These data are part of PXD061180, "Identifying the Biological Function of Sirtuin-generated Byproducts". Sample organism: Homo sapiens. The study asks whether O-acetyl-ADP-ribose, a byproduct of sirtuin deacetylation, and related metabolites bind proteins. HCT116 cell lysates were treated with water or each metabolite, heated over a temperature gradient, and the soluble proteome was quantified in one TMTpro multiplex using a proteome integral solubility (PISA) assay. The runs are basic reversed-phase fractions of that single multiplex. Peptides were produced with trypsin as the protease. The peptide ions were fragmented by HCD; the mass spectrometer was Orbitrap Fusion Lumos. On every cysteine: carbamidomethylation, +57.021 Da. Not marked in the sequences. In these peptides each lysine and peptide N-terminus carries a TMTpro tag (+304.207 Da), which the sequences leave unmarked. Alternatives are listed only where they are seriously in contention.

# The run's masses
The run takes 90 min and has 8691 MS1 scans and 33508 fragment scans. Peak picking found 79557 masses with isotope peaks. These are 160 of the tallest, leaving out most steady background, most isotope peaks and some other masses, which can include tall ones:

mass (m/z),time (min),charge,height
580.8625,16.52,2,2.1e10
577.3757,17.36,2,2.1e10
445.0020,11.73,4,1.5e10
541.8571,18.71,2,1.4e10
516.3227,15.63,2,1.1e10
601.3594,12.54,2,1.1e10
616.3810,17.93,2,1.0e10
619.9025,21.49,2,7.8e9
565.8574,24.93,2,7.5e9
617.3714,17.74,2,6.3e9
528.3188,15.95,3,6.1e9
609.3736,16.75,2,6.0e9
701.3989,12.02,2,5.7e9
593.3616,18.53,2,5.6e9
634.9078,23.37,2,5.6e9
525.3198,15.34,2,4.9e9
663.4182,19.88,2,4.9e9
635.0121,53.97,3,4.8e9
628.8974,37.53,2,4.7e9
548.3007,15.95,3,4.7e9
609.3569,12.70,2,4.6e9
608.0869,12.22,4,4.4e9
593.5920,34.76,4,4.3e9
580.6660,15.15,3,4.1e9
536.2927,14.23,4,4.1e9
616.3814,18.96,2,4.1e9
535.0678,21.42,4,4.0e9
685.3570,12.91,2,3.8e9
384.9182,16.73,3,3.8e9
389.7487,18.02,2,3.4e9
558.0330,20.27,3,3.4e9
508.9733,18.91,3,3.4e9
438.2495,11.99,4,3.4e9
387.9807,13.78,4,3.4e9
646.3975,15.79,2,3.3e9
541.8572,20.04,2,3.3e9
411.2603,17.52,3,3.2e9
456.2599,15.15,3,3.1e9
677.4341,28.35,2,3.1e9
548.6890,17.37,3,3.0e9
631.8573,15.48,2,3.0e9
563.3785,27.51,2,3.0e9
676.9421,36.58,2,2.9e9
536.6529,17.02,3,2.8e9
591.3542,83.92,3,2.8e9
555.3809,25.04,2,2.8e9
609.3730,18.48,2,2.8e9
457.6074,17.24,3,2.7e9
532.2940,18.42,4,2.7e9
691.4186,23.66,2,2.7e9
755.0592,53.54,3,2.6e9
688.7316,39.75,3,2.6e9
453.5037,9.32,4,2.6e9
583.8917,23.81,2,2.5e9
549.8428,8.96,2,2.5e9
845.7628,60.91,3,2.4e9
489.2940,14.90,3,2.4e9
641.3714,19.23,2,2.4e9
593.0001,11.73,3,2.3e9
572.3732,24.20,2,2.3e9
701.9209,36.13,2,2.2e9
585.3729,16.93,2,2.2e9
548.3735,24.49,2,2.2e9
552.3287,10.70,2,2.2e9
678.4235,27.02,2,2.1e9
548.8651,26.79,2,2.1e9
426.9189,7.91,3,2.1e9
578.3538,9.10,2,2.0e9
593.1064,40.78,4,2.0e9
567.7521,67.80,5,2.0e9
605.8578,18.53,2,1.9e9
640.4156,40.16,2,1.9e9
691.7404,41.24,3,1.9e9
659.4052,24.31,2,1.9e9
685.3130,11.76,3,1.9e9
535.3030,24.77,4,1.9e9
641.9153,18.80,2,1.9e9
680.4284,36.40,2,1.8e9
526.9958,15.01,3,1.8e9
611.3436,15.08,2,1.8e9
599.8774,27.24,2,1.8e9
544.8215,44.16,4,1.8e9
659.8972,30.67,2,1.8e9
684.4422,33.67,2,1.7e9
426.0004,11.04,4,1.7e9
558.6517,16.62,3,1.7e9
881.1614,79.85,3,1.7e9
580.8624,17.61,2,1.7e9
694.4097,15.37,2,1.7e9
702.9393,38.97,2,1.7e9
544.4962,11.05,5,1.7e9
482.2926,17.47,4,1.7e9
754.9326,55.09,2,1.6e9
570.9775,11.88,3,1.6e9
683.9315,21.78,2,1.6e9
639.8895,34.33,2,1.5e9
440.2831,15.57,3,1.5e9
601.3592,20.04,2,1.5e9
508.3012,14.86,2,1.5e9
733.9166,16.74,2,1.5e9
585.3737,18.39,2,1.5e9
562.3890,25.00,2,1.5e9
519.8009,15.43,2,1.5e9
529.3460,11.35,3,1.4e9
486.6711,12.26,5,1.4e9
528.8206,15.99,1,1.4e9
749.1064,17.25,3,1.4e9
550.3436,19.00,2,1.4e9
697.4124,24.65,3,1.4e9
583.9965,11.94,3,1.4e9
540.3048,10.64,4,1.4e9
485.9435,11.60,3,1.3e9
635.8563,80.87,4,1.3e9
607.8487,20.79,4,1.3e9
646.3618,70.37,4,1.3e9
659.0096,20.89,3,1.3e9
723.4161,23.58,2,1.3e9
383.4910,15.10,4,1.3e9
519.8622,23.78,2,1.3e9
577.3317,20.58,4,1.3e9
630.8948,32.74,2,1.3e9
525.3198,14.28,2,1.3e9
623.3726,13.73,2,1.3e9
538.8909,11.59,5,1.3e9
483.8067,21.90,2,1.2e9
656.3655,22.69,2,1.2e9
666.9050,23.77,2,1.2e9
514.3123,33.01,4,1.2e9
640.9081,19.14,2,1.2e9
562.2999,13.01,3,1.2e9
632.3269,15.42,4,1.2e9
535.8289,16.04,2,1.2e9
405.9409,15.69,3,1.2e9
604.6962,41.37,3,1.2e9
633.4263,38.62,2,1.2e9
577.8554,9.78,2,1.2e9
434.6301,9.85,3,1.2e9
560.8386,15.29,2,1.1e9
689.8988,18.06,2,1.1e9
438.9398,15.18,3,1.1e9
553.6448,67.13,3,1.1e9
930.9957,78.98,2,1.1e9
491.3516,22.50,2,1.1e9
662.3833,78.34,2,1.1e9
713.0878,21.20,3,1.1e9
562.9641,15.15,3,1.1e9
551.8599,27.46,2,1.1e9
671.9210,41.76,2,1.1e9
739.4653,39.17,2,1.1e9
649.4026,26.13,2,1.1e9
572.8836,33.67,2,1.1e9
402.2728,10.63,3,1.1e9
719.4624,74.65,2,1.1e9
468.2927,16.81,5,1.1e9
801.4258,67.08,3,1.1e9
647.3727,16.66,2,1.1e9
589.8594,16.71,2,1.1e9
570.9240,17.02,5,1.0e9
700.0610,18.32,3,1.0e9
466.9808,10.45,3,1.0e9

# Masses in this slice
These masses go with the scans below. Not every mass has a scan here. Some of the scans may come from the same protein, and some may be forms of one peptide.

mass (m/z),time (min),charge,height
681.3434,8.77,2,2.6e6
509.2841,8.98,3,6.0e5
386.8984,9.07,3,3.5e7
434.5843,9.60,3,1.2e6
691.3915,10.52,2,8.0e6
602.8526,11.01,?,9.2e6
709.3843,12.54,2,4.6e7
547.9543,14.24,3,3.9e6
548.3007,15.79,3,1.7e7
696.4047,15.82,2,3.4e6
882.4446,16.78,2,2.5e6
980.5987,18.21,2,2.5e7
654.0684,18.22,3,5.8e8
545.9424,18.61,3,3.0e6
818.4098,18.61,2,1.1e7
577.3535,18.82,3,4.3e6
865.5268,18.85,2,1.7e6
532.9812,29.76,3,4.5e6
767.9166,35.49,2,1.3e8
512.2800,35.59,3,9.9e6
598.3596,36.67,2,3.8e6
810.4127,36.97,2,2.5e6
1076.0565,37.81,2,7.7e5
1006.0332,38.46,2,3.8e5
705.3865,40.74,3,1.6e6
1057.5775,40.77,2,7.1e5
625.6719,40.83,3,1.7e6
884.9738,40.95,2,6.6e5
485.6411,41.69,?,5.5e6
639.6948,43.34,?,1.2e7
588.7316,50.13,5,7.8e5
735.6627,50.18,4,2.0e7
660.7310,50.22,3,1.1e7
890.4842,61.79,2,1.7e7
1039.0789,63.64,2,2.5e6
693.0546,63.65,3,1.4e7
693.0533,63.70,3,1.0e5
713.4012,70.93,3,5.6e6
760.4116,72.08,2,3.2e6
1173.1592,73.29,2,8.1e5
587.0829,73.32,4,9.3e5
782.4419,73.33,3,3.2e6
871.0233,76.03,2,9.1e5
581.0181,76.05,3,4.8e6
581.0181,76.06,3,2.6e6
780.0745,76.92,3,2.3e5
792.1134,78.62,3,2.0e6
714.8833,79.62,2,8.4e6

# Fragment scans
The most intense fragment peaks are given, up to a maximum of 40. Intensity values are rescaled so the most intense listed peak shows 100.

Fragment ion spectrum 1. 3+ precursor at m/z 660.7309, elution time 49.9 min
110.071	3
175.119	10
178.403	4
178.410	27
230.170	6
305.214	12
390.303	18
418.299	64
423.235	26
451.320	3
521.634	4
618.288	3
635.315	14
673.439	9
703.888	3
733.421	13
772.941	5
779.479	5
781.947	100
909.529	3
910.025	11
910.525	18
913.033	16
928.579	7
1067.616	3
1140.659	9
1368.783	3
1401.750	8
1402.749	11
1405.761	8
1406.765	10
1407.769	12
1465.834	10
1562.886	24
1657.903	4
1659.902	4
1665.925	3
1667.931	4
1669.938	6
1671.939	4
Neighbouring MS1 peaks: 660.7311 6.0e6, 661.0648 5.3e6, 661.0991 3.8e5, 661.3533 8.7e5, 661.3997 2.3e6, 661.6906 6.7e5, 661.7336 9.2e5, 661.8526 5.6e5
Peak annotations:
- 175.119: y1+ +R
- 423.235: y3+ +TF
- 635.315: y5+ +PD
- 1067.616: y6+ +K
- 1368.783: y9+ +TSL
- 1465.834: y10+ +P
- 733.421: y10++
- 1562.886: y11+ +P
- 781.947: y11++
- 521.634: y11+++
- 418.299: b1+ +L
- 673.439: b7++
- 779.479: b9++ +PD
- 618.288: y5-NH3+
- 772.941: y11-H2O++
- 390.303: a1+
- 928.579: PPTSLK internal
- 305.214: whole tag
Match: LPPTSLKPDTFR 0.99

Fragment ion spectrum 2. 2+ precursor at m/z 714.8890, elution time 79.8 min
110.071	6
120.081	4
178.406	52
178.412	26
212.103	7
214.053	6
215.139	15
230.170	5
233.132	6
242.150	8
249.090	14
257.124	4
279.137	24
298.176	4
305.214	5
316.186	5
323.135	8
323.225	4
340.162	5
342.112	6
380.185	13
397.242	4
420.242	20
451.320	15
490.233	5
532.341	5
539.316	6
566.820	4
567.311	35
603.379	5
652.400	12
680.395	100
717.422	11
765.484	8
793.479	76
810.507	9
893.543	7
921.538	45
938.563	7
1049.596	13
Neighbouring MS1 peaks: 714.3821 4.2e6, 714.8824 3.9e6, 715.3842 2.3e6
Peak annotations:
- 279.137: y2+ +M[+15.9949]L
- 380.185: y3+ +T
- 420.242: b1+ +D
- 567.311: b2+ +F
- 680.395: b3+ +L
- 793.479: b4+ +L
- 921.538: b5+ +Q
- 1049.596: b6+ +Q
- 215.139: y2-CH4SO+
- 316.186: y3-CH4SO+
- 490.233: y4-H2O+
- 539.316: a2+
- 652.400: a3+
- 765.484: a4+
- 893.543: a5+
- 242.150: LQ internal
- 249.090: TM[+15.9949] internal
- 257.124: QQ internal
- 120.081: imm F
- 305.214: whole tag
Match: DFLLQQTM[+15.9949]L 0.99

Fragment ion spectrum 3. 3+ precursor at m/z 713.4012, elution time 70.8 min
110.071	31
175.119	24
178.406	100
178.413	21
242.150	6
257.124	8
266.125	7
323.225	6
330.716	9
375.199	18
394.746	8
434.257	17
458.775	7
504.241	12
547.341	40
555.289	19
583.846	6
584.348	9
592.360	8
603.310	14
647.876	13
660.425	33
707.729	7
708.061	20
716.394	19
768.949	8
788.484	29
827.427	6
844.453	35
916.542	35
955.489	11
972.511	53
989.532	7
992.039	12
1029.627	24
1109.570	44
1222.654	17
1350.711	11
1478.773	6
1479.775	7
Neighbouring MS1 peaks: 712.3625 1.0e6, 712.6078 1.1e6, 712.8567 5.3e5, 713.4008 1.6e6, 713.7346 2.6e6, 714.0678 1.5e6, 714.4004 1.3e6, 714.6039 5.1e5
Peak annotations:
- 175.119: y1+ +R
- 375.199: y3+ +AE
- 504.241: y4+ +E
- 603.310: y5+ +V
- 716.394: y6+ +L
- 844.453: y7+ +Q
- 972.511: y8+ +Q
- 1109.570: y9+ +H
- 555.289: y9++
- 1222.654: y10+ +L
- 1350.711: y11+ +Q
- 1478.773: y12+ +Q
- 434.257: b1+ +E
- 547.341: b2+ +I
- 660.425: b3+ +L
- 788.484: b4+ +Q
- 916.542: b5+ +Q
- 1029.627: b6+ +L
- 583.846: b7++ +H
- 647.876: b8++ +Q
- 827.427: y7-NH3+
- 955.489: y8-NH3+
- 707.729: parent-NH3+++
- 242.150: LQ internal
- 257.124: QQ internal
- 266.125: HQ internal
- 110.071: imm H
- 584.348: b7++ 13C
- 1479.775: y12+ 13C
Match: EILQQLHQQLVEAER 0.99

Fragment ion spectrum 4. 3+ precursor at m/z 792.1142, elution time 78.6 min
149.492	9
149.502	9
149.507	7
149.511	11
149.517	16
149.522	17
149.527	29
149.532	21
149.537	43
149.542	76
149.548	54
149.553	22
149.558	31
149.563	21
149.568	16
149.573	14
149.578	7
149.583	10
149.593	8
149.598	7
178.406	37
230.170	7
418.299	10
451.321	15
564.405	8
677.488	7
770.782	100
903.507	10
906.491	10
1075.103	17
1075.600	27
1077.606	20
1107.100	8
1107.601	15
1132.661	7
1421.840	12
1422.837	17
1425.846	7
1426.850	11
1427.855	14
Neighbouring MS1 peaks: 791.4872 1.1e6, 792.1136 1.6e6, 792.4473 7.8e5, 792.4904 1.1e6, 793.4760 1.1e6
Peak annotations: nothing assigned
Match: unassigned

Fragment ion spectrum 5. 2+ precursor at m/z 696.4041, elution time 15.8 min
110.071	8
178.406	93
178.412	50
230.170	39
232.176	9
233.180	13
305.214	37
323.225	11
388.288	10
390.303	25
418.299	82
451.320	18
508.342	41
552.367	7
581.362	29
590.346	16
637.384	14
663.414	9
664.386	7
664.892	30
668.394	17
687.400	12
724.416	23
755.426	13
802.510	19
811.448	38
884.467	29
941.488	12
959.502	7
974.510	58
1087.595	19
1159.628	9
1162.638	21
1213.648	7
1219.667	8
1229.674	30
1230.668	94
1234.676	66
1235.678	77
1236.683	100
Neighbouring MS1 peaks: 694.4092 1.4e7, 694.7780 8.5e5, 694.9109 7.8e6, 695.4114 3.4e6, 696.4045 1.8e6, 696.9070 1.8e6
Peak annotations:
- 451.320: y1+ +K
- 508.342: y2+ +G
- 637.384: y3+ +E
- 724.416: y4+ +S
- 811.448: y5+ +S
- 974.510: y6+ +Y
- 418.299: b1+ +L
- 581.362: b2+ +Y
- 668.394: b3+ +S
- 755.426: b4+ +S
- 884.467: b5+ +E
- 941.488: b6+ +G
- 390.303: a1+
- 687.400: parent-H2O++
- 305.214: whole tag
Match: LYSSEGK 0.99

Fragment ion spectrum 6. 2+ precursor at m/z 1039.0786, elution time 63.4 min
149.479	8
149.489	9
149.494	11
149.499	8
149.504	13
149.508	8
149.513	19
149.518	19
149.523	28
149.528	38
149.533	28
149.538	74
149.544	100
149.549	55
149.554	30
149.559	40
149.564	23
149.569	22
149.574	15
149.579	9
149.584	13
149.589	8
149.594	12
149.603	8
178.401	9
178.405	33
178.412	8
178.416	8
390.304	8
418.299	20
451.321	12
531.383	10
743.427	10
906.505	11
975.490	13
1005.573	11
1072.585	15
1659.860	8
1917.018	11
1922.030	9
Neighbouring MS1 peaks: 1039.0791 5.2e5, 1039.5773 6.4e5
Peak annotations:
- 451.321: y1+ +K
- 743.427: y3+ +YE
- 1072.585: y6+ +SLE
- 1659.860: y11+
- 418.299: b1+ +I
- 531.383: b2+ +L
- 906.505: b5+ +TCN
- 1005.573: b6+ +V
- 390.304: a1+
Match: ILTCNVSLEYEK 0.85

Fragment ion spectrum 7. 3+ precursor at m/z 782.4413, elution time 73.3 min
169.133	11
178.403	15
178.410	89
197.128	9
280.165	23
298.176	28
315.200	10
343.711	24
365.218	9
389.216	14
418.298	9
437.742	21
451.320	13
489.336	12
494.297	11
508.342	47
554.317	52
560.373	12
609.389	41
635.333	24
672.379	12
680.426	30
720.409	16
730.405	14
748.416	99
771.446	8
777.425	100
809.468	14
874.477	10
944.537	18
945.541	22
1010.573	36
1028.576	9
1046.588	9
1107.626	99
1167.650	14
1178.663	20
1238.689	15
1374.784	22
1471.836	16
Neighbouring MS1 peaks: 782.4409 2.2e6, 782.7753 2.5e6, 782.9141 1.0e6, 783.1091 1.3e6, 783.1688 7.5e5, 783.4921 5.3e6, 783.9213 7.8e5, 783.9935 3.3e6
Peak annotations:
- 672.379: y8+
- 771.446: y9+ +V
- 1010.573: y12+ +PAA
- 1107.626: y13+ +P
- 554.317: y13++
- 1178.663: y14+ +A
- 1374.784: y16+ +PV
- 1471.836: y17+ +P
- 418.298: b1+ +L
- 489.336: b2+ +A
- 560.373: b3+ +A
- 720.409: b4+ +C
- 777.425: b5+ +G
- 874.477: b6+ +P
- 1167.650: b9+ +PPV
- 1238.689: b10+ +A
- 169.133: PV-CO internal
- 197.128: PV internal
- 365.218: PPVA internal
Match: LAACGPPPVAPPAAVAAVAGGAR 0.99

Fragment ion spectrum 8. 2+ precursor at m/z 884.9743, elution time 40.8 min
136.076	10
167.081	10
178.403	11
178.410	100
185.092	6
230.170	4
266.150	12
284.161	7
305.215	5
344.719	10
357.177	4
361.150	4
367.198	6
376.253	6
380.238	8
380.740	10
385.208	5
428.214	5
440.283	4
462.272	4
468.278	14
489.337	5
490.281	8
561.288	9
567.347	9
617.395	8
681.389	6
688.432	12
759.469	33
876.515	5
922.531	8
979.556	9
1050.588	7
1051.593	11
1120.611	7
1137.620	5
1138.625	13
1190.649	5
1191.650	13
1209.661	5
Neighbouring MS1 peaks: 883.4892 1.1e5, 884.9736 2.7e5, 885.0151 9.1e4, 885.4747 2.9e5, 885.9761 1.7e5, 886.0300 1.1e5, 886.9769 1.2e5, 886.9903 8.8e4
Peak annotations:
- 561.288: y6+
- 376.253: b1+ +A
- 489.337: b2+ +L
- 617.395: b3+ +Q
- 688.432: b4+ +A
- 759.469: b5+ +A
- 922.531: b6+ +Y
- 979.556: b7+ +G
- 1050.588: b8+ +A
- 1137.620: b9+ +S
- 1190.649: b10-H2O+
- 266.150: PSV-H2O internal
- 284.161: PSV internal
- 385.208: PSVT internal
- 136.076: imm Y
- 305.215: whole tag
Match: ALQAAYGASAPSVTSA 0.99

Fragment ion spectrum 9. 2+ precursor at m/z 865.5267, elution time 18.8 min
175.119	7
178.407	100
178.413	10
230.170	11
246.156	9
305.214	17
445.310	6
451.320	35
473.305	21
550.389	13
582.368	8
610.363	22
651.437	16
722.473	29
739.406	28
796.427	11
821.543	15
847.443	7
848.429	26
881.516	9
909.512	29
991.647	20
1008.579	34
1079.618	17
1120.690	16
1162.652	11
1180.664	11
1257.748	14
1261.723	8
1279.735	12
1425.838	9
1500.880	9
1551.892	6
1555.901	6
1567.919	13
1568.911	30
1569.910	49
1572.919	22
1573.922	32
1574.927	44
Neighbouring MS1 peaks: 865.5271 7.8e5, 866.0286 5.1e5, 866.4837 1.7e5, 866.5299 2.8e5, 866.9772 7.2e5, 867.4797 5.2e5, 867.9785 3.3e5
Peak annotations:
- 451.320: y1+ +K
- 550.389: y2+ +V
- 651.437: y3+ +T
- 722.473: y4+ +A
- 821.543: y5+ +V
- 991.647: y7+ +GL
- 1120.690: y8+ +E
- 1257.748: y9+ +H
- 473.305: b2+ +PA
- 610.363: b3+ +H
- 739.406: b4+ +E
- 796.427: b5+ +G
- 909.512: b6+ +L
- 1008.579: b7+ +V
- 1079.618: b8+ +A
- 1180.664: b9+ +T
- 1279.735: b10+ +V
- 1162.652: b9-H2O+
- 1261.723: b10-H2O+
- 445.310: a2+
- 582.368: a3+
- 881.516: a6+
- 305.214: whole tag
Match: PAHEGLVATVK 0.99

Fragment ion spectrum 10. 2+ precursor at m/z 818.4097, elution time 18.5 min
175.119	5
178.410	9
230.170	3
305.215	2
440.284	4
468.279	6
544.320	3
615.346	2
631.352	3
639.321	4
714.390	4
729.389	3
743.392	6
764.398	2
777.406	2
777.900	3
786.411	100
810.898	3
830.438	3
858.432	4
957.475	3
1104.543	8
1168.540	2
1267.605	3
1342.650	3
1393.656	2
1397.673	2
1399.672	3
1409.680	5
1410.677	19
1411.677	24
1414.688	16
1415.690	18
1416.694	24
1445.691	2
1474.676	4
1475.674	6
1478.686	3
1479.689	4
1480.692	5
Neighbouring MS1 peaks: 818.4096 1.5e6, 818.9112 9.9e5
Peak annotations:
- 175.119: y1+ +R
- 544.320: y5+
- 631.352: y6+ +S
- 1168.540: y10+
- 468.279: b1+ +Y
- 615.346: b2+ +F
- 729.389: b3+ +N
- 858.432: b4+ +E
- 714.390: y7-CH4SO+
- 957.475: y9-CH4SO+
- 1104.543: y10-CH4SO+
- 440.284: a1+
- 830.438: a4+
- 786.411: parent-CH4SO++
- 305.215: whole tag
Match: YFNEM[+15.9949]SAQGLR 0.90

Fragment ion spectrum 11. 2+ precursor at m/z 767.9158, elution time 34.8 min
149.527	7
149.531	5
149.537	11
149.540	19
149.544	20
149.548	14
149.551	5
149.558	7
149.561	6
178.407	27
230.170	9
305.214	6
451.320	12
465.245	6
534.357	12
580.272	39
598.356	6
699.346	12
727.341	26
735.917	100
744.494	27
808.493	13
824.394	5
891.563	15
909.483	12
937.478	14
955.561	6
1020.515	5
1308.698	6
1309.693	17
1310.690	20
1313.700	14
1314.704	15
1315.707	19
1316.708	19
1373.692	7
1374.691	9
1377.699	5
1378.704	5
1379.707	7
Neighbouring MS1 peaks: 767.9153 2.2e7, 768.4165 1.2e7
Peak annotations:
- 451.320: y1+ +K
- 598.356: y2+ +M[+15.9949]
- 808.493: y4+ +PI
- 955.561: y5+ +F
- 465.245: b1+ +C
- 580.272: b2+ +D
- 727.341: b3+ +F
- 824.394: b4+ +P
- 937.478: b5+ +I
- 534.357: y2-CH4SO+
- 744.494: y4-CH4SO+
- 891.563: y5-CH4SO+
- 1020.515: b6-CH4SO+
- 699.346: a3+
- 909.483: a5+
- 735.917: parent-CH4SO++
- 305.214: whole tag
Match: CDFPIM[+15.9949]K 0.99

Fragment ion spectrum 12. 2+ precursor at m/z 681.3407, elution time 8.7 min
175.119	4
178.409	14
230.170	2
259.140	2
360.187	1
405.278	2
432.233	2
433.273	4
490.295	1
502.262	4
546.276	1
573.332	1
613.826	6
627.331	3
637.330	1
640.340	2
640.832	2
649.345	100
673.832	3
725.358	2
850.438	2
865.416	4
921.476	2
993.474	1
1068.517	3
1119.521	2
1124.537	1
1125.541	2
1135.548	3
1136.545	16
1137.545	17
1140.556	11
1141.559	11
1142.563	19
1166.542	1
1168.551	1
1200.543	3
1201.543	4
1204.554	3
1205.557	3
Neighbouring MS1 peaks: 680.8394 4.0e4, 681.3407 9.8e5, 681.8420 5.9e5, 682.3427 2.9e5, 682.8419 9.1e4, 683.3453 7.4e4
Peak annotations:
- 175.119: y1+ +R
- 725.358: y6+
- 433.273: b1+ +Q
- 490.295: b2+ +G
- 637.330: b3+ +M[+15.9949]
- 259.140: y2-NH3+
- 360.187: y3-NH3+
- 865.416: y8-CH4SO+
- 573.332: b3-CH4SO+
- 850.438: b5-CH4SO+
- 921.476: b6-CH4SO+
- 1068.517: b7-H2O+
- 405.278: a1+
- 649.345: parent-CH4SO++
Match: QGM[+15.9949]YNATTR 0.40

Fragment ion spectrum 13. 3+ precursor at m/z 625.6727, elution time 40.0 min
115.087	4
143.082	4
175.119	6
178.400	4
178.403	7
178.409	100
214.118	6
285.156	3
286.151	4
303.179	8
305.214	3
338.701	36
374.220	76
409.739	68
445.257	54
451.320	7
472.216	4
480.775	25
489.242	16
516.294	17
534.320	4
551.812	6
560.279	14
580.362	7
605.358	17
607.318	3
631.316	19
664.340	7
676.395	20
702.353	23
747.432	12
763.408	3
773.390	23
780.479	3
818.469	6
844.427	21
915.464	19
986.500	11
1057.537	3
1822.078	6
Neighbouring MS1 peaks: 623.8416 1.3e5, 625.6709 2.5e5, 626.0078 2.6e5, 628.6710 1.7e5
Peak annotations:
- 175.119: y1+ +R
- 303.179: y3+ +GA
- 489.242: y5+ +GE
- 560.279: y6+ +A
- 631.316: y7+ +A
- 702.353: y8+ +A
- 773.390: y9+ +A
- 844.427: y10+ +A
- 915.464: y11+ +A
- 986.500: y12+ +A
- 1057.537: y13+ +A
- 534.320: b3+ +GTA
- 605.358: b4+ +A
- 676.395: b5+ +A
- 747.432: b6+ +A
- 818.469: b7+ +A
- 286.151: y3-NH3+
- 472.216: y5-NH3+
- 214.118: AAA internal
- 285.156: AAAA internal
- 305.214: whole tag
Match: GTAAAAAAAAAAAAAGEGAR 0.99

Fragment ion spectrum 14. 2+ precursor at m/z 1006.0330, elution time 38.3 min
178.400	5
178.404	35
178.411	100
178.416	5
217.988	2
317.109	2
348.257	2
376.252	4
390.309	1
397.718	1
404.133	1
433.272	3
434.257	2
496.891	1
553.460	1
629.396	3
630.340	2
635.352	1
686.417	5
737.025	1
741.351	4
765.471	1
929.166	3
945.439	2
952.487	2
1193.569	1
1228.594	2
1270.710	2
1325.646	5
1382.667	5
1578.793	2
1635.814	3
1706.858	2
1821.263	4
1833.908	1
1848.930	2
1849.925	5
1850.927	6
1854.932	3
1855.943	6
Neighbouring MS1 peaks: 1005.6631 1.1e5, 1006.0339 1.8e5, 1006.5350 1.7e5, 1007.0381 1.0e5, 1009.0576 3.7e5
Peak annotations:
- 741.351: y7+
- 945.439: y9+ +GF
- 1228.594: y12+ +P[+15.9949]GL
- 1325.646: y13+ +P
- 1382.667: y14+ +G
- 1578.793: y16+ +PV
- 1635.814: y17+ +G
- 376.252: b1+ +A
- 433.272: b2+ +G
- 629.396: b4+ +PV
- 686.417: b5+ +G
- 1270.710: b11+
- 348.257: a1+
Match: AGPVGPP[+15.9949]GLGFP[+15.9949]GPP[+15.9949]GER 0.35

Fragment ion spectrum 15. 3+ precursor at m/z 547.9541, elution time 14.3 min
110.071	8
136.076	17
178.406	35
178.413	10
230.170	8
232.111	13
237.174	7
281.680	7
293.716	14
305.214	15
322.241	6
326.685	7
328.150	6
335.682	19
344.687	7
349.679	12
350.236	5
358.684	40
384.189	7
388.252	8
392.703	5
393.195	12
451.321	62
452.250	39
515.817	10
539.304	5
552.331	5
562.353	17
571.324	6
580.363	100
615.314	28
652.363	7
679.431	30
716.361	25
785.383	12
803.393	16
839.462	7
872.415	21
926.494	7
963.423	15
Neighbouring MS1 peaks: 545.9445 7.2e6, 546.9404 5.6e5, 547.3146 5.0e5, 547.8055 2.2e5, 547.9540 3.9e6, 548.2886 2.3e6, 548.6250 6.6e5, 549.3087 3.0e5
Peak annotations:
- 451.321: y1+ +K
- 580.363: y2+ +E
- 679.431: y3+ +V
- 839.462: y4+ +C
- 926.494: y5+ +S
- 452.250: b1+ +M[+15.9949]
- 615.314: b2+ +Y
- 716.361: b3+ +T
- 803.393: b4+ +S
- 963.423: b5+ +C
- 562.353: y2-H2O+
- 281.680: y2-H2O++
- 652.363: b3-CH4SO+
- 785.383: b4-H2O+
- 136.076: imm Y
- 305.214: whole tag
Match: M[+15.9949]YTSCVEK 0.99

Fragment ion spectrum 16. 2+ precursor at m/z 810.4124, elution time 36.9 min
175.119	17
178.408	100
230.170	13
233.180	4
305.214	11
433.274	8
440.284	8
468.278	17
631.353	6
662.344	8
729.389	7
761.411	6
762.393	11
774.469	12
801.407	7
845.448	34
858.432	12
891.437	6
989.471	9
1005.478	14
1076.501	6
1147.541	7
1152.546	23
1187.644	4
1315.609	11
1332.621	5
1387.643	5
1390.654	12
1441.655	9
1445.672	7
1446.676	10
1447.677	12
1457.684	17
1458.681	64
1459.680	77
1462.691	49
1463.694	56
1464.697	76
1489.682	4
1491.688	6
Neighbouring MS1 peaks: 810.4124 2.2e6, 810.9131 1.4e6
Compared with scan 10, this peptide measures about 15.99 Da lighter. Recurring here: that scan's b1+, b3+, b4+, y1+ and y6+. Shifted by that mass: that scan's y10+ to 1152.546.
Peak annotations:
- 175.119: y1+ +R
- 631.353: y6+
- 762.393: y7+ +M
- 891.437: y8+ +E
- 1005.478: y9+ +N
- 1152.546: y10+ +F
- 468.278: b1+ +Y
- 729.389: b3+ +FN
- 858.432: b4+ +E
- 989.471: b5+ +M
- 1076.501: b6+ +S
- 1147.541: b7+ +A
- 1332.621: b9+ +QG
- 440.284: a1+
- 801.407: parent-H2O++
- 305.214: whole tag
Match: YFNEMSAQGLR 0.99

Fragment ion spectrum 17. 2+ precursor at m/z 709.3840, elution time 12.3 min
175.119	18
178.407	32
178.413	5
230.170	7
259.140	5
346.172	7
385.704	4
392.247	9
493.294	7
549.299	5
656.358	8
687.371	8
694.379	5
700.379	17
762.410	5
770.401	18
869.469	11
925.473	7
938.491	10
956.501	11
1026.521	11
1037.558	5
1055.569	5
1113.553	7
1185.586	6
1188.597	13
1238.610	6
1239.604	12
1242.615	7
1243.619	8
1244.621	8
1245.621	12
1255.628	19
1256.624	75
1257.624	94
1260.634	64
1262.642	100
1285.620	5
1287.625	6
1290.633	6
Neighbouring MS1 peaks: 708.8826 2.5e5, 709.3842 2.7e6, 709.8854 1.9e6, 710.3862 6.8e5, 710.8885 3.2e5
Peak annotations:
- 175.119: y1+ +R
- 549.299: y5+
- 762.410: y7+ +NV
- 925.473: y8+ +Y
- 1026.521: y9+ +T
- 392.247: b1+ +S
- 493.294: b2+ +T
- 656.358: b3+ +Y
- 770.401: b4+ +N
- 869.469: b5+ +V
- 956.501: b6+ +S
- 1055.569: b7+ +V
- 259.140: y2-NH3+
- 346.172: y3-NH3+
- 938.491: b6-H2O+
- 1037.558: b7-H2O+
- 700.379: parent-H2O++
Match: STYNVSVSTR 0.99

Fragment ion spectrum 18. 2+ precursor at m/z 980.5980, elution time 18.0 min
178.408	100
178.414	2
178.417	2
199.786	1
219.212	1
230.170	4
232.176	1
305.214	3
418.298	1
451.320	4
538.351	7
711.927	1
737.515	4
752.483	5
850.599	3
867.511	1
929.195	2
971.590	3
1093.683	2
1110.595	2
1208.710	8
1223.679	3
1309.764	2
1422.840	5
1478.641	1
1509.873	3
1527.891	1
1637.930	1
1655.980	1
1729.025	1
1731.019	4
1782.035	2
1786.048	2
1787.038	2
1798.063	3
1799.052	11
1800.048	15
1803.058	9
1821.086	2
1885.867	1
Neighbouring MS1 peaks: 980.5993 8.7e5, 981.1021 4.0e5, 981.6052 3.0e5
Peak annotations:
- 451.320: y1+ +K
- 538.351: y2+ +S
- 752.483: y4+ +TI
- 867.511: y5+ +D
- 1110.595: y7+ +EN
- 1223.679: y8+ +L
- 737.515: b1+ +K
- 850.599: b2+ +L
- 1093.683: b4+ +EN
- 1208.710: b5+ +D
- 1309.764: b6+ +T
- 1422.840: b7+ +I
- 711.927: b7++
- 1509.873: b8+ +S
- 971.590: parent-H2O++
- 305.214: whole tag
Match: KLENDTISK 0.99

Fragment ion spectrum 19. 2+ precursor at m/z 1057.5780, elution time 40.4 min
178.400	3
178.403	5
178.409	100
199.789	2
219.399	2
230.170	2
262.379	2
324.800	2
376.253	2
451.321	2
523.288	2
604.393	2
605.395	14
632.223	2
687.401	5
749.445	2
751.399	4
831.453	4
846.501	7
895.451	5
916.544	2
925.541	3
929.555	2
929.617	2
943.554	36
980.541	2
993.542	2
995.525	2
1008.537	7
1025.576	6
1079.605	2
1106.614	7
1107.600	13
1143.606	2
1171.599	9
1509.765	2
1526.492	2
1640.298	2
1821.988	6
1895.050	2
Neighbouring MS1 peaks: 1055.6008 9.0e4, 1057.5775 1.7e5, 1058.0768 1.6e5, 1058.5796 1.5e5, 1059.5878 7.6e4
Peak annotations:
- 451.321: y1+ +K
- 605.395: y3+ +PG
- 749.445: y5+ +GS
- 846.501: y6+ +P
- 943.554: y7+ +P
- 1106.614: y8+ +Y
- 376.253: b1+ +A
- 523.288: b2+ +M[+15.9949]
- 751.399: b4+ +LD
- 895.451: b6+ +SG
- 1008.537: b7+ +I
- 1171.599: b8+ +Y
- 1509.765: b12+
- 925.541: y7-H2O+
- 687.401: b4-CH4SO+
- 831.453: b6-CH4SO+
- 1107.600: b8-CH4SO+
- 980.541: a7+
- 1143.606: a8+
- 1025.576: parent-CH4SO++
Match: AM[+15.9949]LDSGIYPPGSPGK 0.99

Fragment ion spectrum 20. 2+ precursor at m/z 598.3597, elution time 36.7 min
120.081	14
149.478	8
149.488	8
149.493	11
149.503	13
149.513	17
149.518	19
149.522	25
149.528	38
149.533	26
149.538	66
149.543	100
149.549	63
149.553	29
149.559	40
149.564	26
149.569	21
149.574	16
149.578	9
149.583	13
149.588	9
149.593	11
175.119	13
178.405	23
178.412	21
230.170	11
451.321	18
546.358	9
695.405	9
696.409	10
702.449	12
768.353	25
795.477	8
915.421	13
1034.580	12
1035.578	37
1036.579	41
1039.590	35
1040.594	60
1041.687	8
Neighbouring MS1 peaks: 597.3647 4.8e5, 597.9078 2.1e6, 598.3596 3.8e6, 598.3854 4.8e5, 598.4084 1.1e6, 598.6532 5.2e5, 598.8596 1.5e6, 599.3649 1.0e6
Peak annotations: nothing assigned
Match: no peptide assigned

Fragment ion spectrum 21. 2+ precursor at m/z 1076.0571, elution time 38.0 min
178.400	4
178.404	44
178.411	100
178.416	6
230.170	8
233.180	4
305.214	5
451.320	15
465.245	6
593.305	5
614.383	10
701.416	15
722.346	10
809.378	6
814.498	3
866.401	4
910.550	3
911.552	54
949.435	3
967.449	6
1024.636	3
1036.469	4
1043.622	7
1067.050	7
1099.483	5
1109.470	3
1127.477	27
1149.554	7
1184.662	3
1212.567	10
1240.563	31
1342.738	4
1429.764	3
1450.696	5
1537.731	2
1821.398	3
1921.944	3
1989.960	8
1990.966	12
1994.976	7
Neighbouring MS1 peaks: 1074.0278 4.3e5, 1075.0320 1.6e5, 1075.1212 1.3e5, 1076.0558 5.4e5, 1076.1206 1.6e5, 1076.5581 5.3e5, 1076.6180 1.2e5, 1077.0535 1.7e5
Peak annotations:
- 451.320: y1+ +K
- 614.383: y2+ +Y
- 701.416: y3+ +S
- 814.498: y4+ +L
- 911.552: y5+ +P
- 1024.636: y6+ +I
- 1184.662: y7+ +C
- 1342.738: y9+ +GT
- 1429.764: y10+ +S
- 465.245: b1+ +C
- 593.305: b2+ +Q
- 722.346: b3+ +E
- 809.378: b4+ +S
- 866.401: b5+ +G
- 967.449: b6+ +T
- 1127.477: b7+ +C
- 1240.563: b8+ +I
- 1450.696: b10+ +PL
- 1537.731: b11+ +S
- 949.435: b6-H2O+
- 1109.470: b7-H2O+
- 1099.483: a7+
- 1212.567: a8+
- 1067.050: parent-H2O++
- 305.214: whole tag
Match: CQESGTCIPLSYK 0.99

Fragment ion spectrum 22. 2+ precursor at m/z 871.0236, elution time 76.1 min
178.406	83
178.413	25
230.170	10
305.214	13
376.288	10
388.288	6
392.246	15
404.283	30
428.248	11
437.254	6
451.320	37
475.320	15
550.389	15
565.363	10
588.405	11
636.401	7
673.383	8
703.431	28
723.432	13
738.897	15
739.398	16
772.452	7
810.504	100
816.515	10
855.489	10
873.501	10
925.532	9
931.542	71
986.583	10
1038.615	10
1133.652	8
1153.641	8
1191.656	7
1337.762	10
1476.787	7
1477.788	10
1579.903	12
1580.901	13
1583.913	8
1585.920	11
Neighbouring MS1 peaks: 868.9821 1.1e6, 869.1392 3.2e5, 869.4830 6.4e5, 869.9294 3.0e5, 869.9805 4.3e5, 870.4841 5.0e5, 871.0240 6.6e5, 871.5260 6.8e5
Peak annotations:
- 451.320: y1+ +K
- 550.389: y2+ +V
- 810.504: y4+ +PY
- 925.532: y5+ +D
- 1038.615: y6+ +L
- 1153.641: y7+ +D
- 1337.762: y9+ +AL
- 404.283: b1+ +V
- 475.320: b2+ +A
- 588.405: b3+ +L
- 703.431: b4+ +D
- 816.515: b5+ +L
- 931.542: b6+ +D
- 1191.656: b8+ +PY
- 376.288: a1+
- 305.214: whole tag
Match: VALDLDPYVK 0.99

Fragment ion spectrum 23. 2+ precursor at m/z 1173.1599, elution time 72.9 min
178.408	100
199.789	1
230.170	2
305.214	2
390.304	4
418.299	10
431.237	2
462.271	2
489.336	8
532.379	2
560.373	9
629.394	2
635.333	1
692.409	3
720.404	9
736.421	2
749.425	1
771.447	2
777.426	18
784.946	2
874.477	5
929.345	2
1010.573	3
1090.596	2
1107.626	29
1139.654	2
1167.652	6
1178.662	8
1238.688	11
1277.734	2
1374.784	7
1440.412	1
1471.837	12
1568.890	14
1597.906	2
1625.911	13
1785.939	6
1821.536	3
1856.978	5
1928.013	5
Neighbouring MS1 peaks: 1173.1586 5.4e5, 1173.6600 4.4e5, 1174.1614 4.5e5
The same neutral mass as scan 7, in a different charge state and at about the same time. Shared peaks include scan 7's b9+, b10+, y9+, y12+, y13+, y14+, y16+ and y17+.
Peak annotations:
- 431.237: y5+
- 771.447: y9+
- 1010.573: y12+ +PAA
- 1107.626: y13+ +P
- 1178.662: y14+ +A
- 1277.734: y15+ +V
- 1374.784: y16+ +P
- 1471.837: y17+ +P
- 736.421: y17++
- 1568.890: y18+ +P
- 784.946: y18++
- 1625.911: y19+ +G
- 1785.939: y20+ +C
- 1856.978: y21+ +A
- 1928.013: y22+ +A
- 418.299: b1+ +L
- 489.336: b2+ +A
- 560.373: b3+ +A
- 720.404: b4+ +C
- 777.426: b5+ +G
- 874.477: b6+ +P
- 1167.652: b9+ +PPV
- 1238.688: b10+ +A
- 1090.596: y13-NH3+
- 390.304: a1+
- 532.379: a3+
- 692.409: a4+
- 749.425: a5+
- 1139.654: a9+
- 462.271: PPPVA internal
- 305.214: whole tag
Match: LAACGPPPVAPPAAVAAVAGGAR 0.99

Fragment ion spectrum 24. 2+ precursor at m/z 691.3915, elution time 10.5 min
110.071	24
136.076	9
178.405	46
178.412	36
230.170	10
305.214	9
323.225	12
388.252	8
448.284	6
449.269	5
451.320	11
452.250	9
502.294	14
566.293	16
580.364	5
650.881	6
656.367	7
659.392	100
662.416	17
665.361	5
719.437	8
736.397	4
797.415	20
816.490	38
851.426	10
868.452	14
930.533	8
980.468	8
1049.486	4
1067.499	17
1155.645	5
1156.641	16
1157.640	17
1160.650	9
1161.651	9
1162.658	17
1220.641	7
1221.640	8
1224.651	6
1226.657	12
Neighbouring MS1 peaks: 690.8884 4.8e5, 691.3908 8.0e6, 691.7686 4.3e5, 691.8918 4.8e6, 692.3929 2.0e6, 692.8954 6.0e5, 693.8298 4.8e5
Peak annotations:
- 451.320: y1+ +K
- 662.416: y4+ +PGG
- 719.437: y5+ +G
- 816.490: y6+ +P
- 930.533: y7+ +N
- 452.250: b1+ +M[+15.9949]
- 566.293: b2+ +N
- 502.294: b2-CH4SO+
- 656.367: b4-CH4SO+
- 659.392: parent-CH4SO++
- 305.214: whole tag
Match: M[+15.9949]NPGPGGK 0.99

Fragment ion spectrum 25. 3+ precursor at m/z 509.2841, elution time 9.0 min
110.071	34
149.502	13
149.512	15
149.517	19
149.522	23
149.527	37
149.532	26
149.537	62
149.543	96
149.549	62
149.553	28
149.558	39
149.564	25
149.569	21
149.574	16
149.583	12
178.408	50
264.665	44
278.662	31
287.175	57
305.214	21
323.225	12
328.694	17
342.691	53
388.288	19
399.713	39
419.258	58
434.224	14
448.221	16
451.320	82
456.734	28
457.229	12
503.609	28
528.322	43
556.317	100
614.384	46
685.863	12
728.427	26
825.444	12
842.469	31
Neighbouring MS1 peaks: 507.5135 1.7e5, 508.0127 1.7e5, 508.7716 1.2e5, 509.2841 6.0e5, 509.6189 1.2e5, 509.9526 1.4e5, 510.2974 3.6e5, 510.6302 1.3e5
Peak annotations:
- 451.320: y1+ +K
- 614.384: y2+ +Y
- 728.427: y3+ +N
- 842.469: y4+ +N
- 419.258: b2+ +GG
- 556.317: b3+ +H
- 278.662: b3++
- 342.691: b4++ +Q
- 399.713: b5++ +N
- 456.734: b6++ +N
- 825.444: y4-NH3+
- 448.221: b6-NH3++
- 528.322: a3+
- 503.609: parent-NH3+++
- 110.071: imm H
- 305.214: whole tag
Match: GGHQNNYK 0.90

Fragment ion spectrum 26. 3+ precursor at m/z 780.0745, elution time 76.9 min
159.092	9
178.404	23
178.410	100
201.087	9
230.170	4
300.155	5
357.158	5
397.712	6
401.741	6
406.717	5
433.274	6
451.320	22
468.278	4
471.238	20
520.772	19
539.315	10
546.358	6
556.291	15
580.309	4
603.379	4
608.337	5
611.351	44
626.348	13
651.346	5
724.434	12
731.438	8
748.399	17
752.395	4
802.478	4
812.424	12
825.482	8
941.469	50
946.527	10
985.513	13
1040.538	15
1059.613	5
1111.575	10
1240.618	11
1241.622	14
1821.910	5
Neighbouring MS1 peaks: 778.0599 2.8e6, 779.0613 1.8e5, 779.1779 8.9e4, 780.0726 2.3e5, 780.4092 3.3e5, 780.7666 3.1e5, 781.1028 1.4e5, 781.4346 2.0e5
Peak annotations:
- 451.320: y1+ +K
- 611.351: y2+ +C
- 724.434: y3+ +L
- 825.482: y4+ +T
- 985.513: y5+ +C
- 468.278: b1+ +Y
- 539.315: b2+ +A
- 626.348: b3+ +S
- 812.424: b4+ +W
- 941.469: b5+ +E
- 1040.538: b6+ +V
- 1111.575: b7+ +A
- 1240.618: b8+ +E
- 608.337: b3-H2O+
- 201.087: AE internal
- 300.155: EVA internal
- 159.092: imm W
- 1241.622: b8+ 13C
Match: YASWEVAEICTLCK 0.99

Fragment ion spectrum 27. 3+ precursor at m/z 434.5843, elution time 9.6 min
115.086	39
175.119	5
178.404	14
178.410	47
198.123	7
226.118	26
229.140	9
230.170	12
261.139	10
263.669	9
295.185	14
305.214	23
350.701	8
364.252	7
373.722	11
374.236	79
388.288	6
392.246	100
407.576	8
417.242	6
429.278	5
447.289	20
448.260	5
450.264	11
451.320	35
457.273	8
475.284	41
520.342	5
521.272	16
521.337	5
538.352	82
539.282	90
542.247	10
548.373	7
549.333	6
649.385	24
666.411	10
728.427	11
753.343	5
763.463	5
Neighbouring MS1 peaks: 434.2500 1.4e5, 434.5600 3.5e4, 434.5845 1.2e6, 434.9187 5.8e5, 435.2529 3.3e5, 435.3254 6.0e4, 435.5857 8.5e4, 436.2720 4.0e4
Peak annotations:
- 451.320: y1+ +K
- 548.373: y2+ +P
- 763.463: y5+ +GAS
- 392.246: b1+ +S
- 539.282: b2+ +M[+15.9949]
- 373.722: y5-NH3++
- 475.284: b2-CH4SO+
- 521.272: b2-H2O+
- 364.252: a1+
- 305.214: whole tag
Match: SM[+15.9949]GASPK 0.95

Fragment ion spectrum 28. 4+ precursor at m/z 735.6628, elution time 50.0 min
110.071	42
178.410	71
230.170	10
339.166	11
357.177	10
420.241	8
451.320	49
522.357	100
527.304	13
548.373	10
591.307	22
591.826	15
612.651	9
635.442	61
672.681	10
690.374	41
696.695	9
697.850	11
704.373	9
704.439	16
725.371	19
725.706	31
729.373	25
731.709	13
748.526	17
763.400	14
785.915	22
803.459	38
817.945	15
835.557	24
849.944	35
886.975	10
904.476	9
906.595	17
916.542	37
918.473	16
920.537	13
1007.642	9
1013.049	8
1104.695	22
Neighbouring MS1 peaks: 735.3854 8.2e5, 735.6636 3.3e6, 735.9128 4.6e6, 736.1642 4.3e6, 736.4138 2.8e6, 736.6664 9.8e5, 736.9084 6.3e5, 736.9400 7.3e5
Peak annotations:
- 451.320: y1+ +K
- 522.357: y2+ +A
- 635.442: y3+ +I
- 748.526: y4+ +L
- 835.557: y5+ +S
- 906.595: y6+ +A
- 1007.642: y7+ +T
- 1104.695: y8+ +P
- 420.241: b1+ +D
- 591.307: b3+ +GN
- 690.374: b4+ +V
- 803.459: b5+ +L
- 916.542: b6+ +L
- 527.304: b7++ +H
- 591.826: b8++ +E
- 729.373: b10++ +M[+15.9949]Q
- 785.915: b11++ +I
- 849.944: b12++ +Q
- 918.473: b13++ +H
- 612.651: b13+++
- 357.177: PTAS internal
- 110.071: imm H
Match: DGNVLLHEM[+15.9949]QIQHPTASLIAK 0.99

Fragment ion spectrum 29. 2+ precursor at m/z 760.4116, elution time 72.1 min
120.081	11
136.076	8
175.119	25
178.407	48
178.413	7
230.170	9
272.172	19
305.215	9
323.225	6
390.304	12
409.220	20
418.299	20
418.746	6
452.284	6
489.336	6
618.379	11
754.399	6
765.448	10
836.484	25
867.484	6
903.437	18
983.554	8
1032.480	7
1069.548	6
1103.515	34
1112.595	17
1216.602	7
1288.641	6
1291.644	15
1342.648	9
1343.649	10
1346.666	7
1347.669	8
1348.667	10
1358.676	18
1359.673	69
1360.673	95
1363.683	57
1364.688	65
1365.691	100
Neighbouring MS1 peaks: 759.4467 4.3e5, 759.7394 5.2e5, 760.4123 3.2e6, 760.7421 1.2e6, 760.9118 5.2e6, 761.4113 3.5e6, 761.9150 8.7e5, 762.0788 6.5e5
Peak annotations:
- 175.119: y1+ +R
- 272.172: y2+ +P
- 452.284: b1+ +F
- 120.081: imm F
- 305.215: whole tag
Match: FWAELAPEPR 0.90
Likely also present: IAEFAFEYAR (2+), giving y3+ 409.220, b2+ 489.336, b3+ 618.379, b4+ 765.448, b5+ 836.484, y7+ 903.437, b6+ 983.554, y8+ 1032.480, y9+ 1103.515, b7+ 1112.595

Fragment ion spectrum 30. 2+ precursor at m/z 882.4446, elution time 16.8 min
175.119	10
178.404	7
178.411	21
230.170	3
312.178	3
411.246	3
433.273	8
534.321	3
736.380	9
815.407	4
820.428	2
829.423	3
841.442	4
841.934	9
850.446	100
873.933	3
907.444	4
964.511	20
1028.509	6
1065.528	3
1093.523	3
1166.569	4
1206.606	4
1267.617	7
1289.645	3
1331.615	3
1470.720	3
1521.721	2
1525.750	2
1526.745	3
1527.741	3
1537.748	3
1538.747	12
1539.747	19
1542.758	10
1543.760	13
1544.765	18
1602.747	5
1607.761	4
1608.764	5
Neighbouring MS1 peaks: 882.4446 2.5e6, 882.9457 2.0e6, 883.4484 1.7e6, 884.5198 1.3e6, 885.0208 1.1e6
Peak annotations:
- 175.119: y1+ +R
- 312.178: y2+ +H
- 411.246: y3+ +V
- 1028.509: y8+
- 1331.615: y11+ +TSD
- 433.273: b1+ +Q
- 534.321: b2+ +T
- 736.380: b4+ +SD
- 907.444: b6+ +GN
- 1093.523: b7+ +W
- 1206.606: b8+ +L
- 964.511: y8-CH4SO+
- 1166.569: y10-CH4SO+
- 1267.617: y11-CH4SO+
- 1289.645: b9-CH4SO+
- 1065.528: a7+
- 850.446: parent-CH4SO++
- 873.933: parent-NH3++
Match: QTSDGNWLM[+15.9949]VHR 0.99

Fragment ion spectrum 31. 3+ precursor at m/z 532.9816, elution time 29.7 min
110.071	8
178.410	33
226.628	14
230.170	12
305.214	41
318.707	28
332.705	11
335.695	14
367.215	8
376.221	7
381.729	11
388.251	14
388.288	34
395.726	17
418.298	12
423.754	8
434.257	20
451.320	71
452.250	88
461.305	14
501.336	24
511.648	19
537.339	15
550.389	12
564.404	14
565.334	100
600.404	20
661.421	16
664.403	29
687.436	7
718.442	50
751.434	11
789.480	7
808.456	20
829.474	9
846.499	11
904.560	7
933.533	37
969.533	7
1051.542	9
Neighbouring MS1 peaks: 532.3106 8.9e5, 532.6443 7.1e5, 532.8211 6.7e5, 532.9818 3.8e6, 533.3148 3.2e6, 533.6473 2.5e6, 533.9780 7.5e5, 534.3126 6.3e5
Peak annotations:
- 451.320: y1+ +K
- 564.404: y2+ +I
- 661.421: y3+ +D[-18.0106]
- 718.442: y4+ +G
- 789.480: y5+ +A
- 846.499: y6+ +G
- 423.754: y6++
- 933.533: y7+ +S
- 452.250: b1+ +M[+15.9949]
- 565.334: b2+ +L
- 664.403: b3+ +V
- 751.434: b4+ +S
- 808.456: b5+ +G
- 829.474: y6-NH3+
- 501.336: b2-CH4SO+
- 600.404: b3-CH4SO+
- 687.436: b4-CH4SO+
- 969.533: b8-CH4SO+
- 537.339: a2+
- 511.648: parent-CH4SO+++
- 305.214: whole tag
Match: M[+15.9949]LVSGAGD[-18.0106]IK 0.90

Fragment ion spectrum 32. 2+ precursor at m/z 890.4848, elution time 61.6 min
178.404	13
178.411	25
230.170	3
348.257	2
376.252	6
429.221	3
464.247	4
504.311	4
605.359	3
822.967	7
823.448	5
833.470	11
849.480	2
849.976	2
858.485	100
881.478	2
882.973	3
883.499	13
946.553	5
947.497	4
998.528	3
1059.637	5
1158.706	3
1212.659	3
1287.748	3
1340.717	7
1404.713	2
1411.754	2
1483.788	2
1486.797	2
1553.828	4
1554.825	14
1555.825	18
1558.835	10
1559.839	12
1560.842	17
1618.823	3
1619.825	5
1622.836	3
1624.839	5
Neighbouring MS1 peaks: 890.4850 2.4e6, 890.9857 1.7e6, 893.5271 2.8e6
Peak annotations:
- 947.497: y8+
- 1404.713: y13+
- 376.252: b1+ +A
- 504.311: b3+ +GA
- 605.359: b4+ +T
- 833.470: b6+ +LD
- 946.553: b7+ +L
- 1059.637: b8+ +L
- 1158.706: b9+ +V
- 1287.748: b10+ +E
- 429.221: y4-CH4SO+
- 883.499: y8-CH4SO+
- 998.528: y9-CH4SO+
- 1212.659: y11-CH4SO+
- 1340.717: y13-CH4SO+
- 348.257: a1+
- 858.485: parent-CH4SO++
- 881.478: parent-H2O++
Match: AGATLDLLVENM[+15.9949]GR 0.90

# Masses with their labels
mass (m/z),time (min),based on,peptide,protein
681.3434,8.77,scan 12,QGM[+15.9949]YNATTR (only a guess),"AKR7A2, if the peptide is right"
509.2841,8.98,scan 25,GGHQNNYK,-
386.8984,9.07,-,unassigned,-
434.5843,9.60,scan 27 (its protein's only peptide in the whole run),SM[+15.9949]GASPK,HECW2 (rests on one peptide)
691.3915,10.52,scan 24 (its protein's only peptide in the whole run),M[+15.9949]NPGPGGK,SLC19A1 (rests on one peptide)
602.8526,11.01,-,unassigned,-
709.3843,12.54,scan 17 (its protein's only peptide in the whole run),STYNVSVSTR,PAPOLA (rests on one peptide)
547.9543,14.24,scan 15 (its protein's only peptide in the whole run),M[+15.9949]YTSCVEK,UQCC1 (rests on one peptide)
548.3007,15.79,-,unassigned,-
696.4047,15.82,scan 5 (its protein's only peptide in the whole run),LYSSEGK,PFKL (rests on one peptide)
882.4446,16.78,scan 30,QTSDGNWLM[+15.9949]VHR,CPNE3
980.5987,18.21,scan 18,KLENDTISK,CCDC6
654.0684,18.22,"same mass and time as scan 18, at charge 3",KLENDTISK,CCDC6
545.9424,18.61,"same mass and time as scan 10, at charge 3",YFNEM[+15.9949]SAQGLR,CCDC6
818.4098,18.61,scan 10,YFNEM[+15.9949]SAQGLR,CCDC6
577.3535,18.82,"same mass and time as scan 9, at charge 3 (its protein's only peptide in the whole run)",PAHEGLVATVK,NCOR2 (rests on one peptide)
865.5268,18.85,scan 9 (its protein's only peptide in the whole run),PAHEGLVATVK,NCOR2 (rests on one peptide)
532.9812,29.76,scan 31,M[+15.9949]LVSGAGD[-18.0106]IK,CCT6A (or a close relative)
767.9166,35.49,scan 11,CDFPIM[+15.9949]K,GLO1
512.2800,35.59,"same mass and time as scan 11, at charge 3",CDFPIM[+15.9949]K,GLO1
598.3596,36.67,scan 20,unassigned,-
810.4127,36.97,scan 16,YFNEMSAQGLR,CCDC6
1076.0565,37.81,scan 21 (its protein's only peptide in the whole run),CQESGTCIPLSYK,SORL1 (rests on one peptide)
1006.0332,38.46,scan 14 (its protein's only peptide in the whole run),AGPVGPP[+15.9949]GLGFP[+15.9949]GPP[+15.9949]GER (only a guess),"COL4A4, if the peptide is right (rests on one peptide)"
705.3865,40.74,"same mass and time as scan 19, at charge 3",AM[+15.9949]LDSGIYPPGSPGK,SNAPIN
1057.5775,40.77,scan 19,AM[+15.9949]LDSGIYPPGSPGK,SNAPIN
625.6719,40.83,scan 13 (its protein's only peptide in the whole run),GTAAAAAAAAAAAAAGEGAR,NIPA1 (rests on one peptide)
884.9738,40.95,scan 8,ALQAAYGASAPSVTSA,AKR7A2
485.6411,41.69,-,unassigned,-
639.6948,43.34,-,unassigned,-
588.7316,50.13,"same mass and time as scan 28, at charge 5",DGNVLLHEM[+15.9949]QIQHPTASLIAK,CCT6A
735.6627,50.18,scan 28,DGNVLLHEM[+15.9949]QIQHPTASLIAK,CCT6A
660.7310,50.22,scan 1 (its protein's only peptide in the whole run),LPPTSLKPDTFR,COMMD5 (rests on one peptide)
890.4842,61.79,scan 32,AGATLDLLVENM[+15.9949]GR,GLB1
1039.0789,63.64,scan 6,ILTCNVSLEYEK,CCT6A
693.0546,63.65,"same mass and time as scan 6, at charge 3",ILTCNVSLEYEK,CCT6A
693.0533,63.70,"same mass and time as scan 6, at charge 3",ILTCNVSLEYEK,CCT6A
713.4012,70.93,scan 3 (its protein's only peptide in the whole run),EILQQLHQQLVEAER,ARMC9 (rests on one peptide)
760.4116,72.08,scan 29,FWAELAPEPR,UAP1L1
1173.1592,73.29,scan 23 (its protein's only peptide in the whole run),LAACGPPPVAPPAAVAAVAGGAR,IGFBP2 (rests on one peptide)
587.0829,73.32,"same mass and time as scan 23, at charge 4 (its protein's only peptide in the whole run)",LAACGPPPVAPPAAVAAVAGGAR,IGFBP2 (rests on one peptide)
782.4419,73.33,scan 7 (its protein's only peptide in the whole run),LAACGPPPVAPPAAVAAVAGGAR,IGFBP2 (rests on one peptide)
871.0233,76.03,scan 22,VALDLDPYVK,SNAPIN
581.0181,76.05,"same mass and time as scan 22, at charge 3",VALDLDPYVK,SNAPIN
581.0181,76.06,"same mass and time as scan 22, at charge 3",VALDLDPYVK,SNAPIN
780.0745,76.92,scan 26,YASWEVAEICTLCK,AKR7A2
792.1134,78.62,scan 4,unassigned,-
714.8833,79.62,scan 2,DFLLQQTM[+15.9949]L,GLO1

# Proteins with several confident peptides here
- Scans 2 and 11: 2 peptides of Lactoylglutathione lyase (GLO1, Q04760). These scans cover residues 29-37 and 61-67 of its 184 residues.
- Scans 6, 28 and 31: 3 peptides of T-complex protein 1 subunit zeta (CCT6A, P40227). These scans cover residues 46-55, 59-79 and 230-241 of its 531 residues. 1 of the peptides could also come from a close relative.
- Scans 8 and 26: 2 peptides of Aflatoxin B1 aldehyde reductase member 2 (AKR7A2, O43488). These scans cover residues 173-186 and 279-294 of its 359 residues. Scan 12 may belong here too.
- Scans 10, 16 and 18: 2 peptides of Coiled-coil domain-containing protein 6 (CCDC6, Q16204). These scans cover residues 180-188 and 336-346 of its 474 residues.
- Scans 19 and 22: 2 peptides of SNARE-associated protein Snapin (SNAPIN, O95295). These scans cover residues 74-83 and 122-136 of its 136 residues.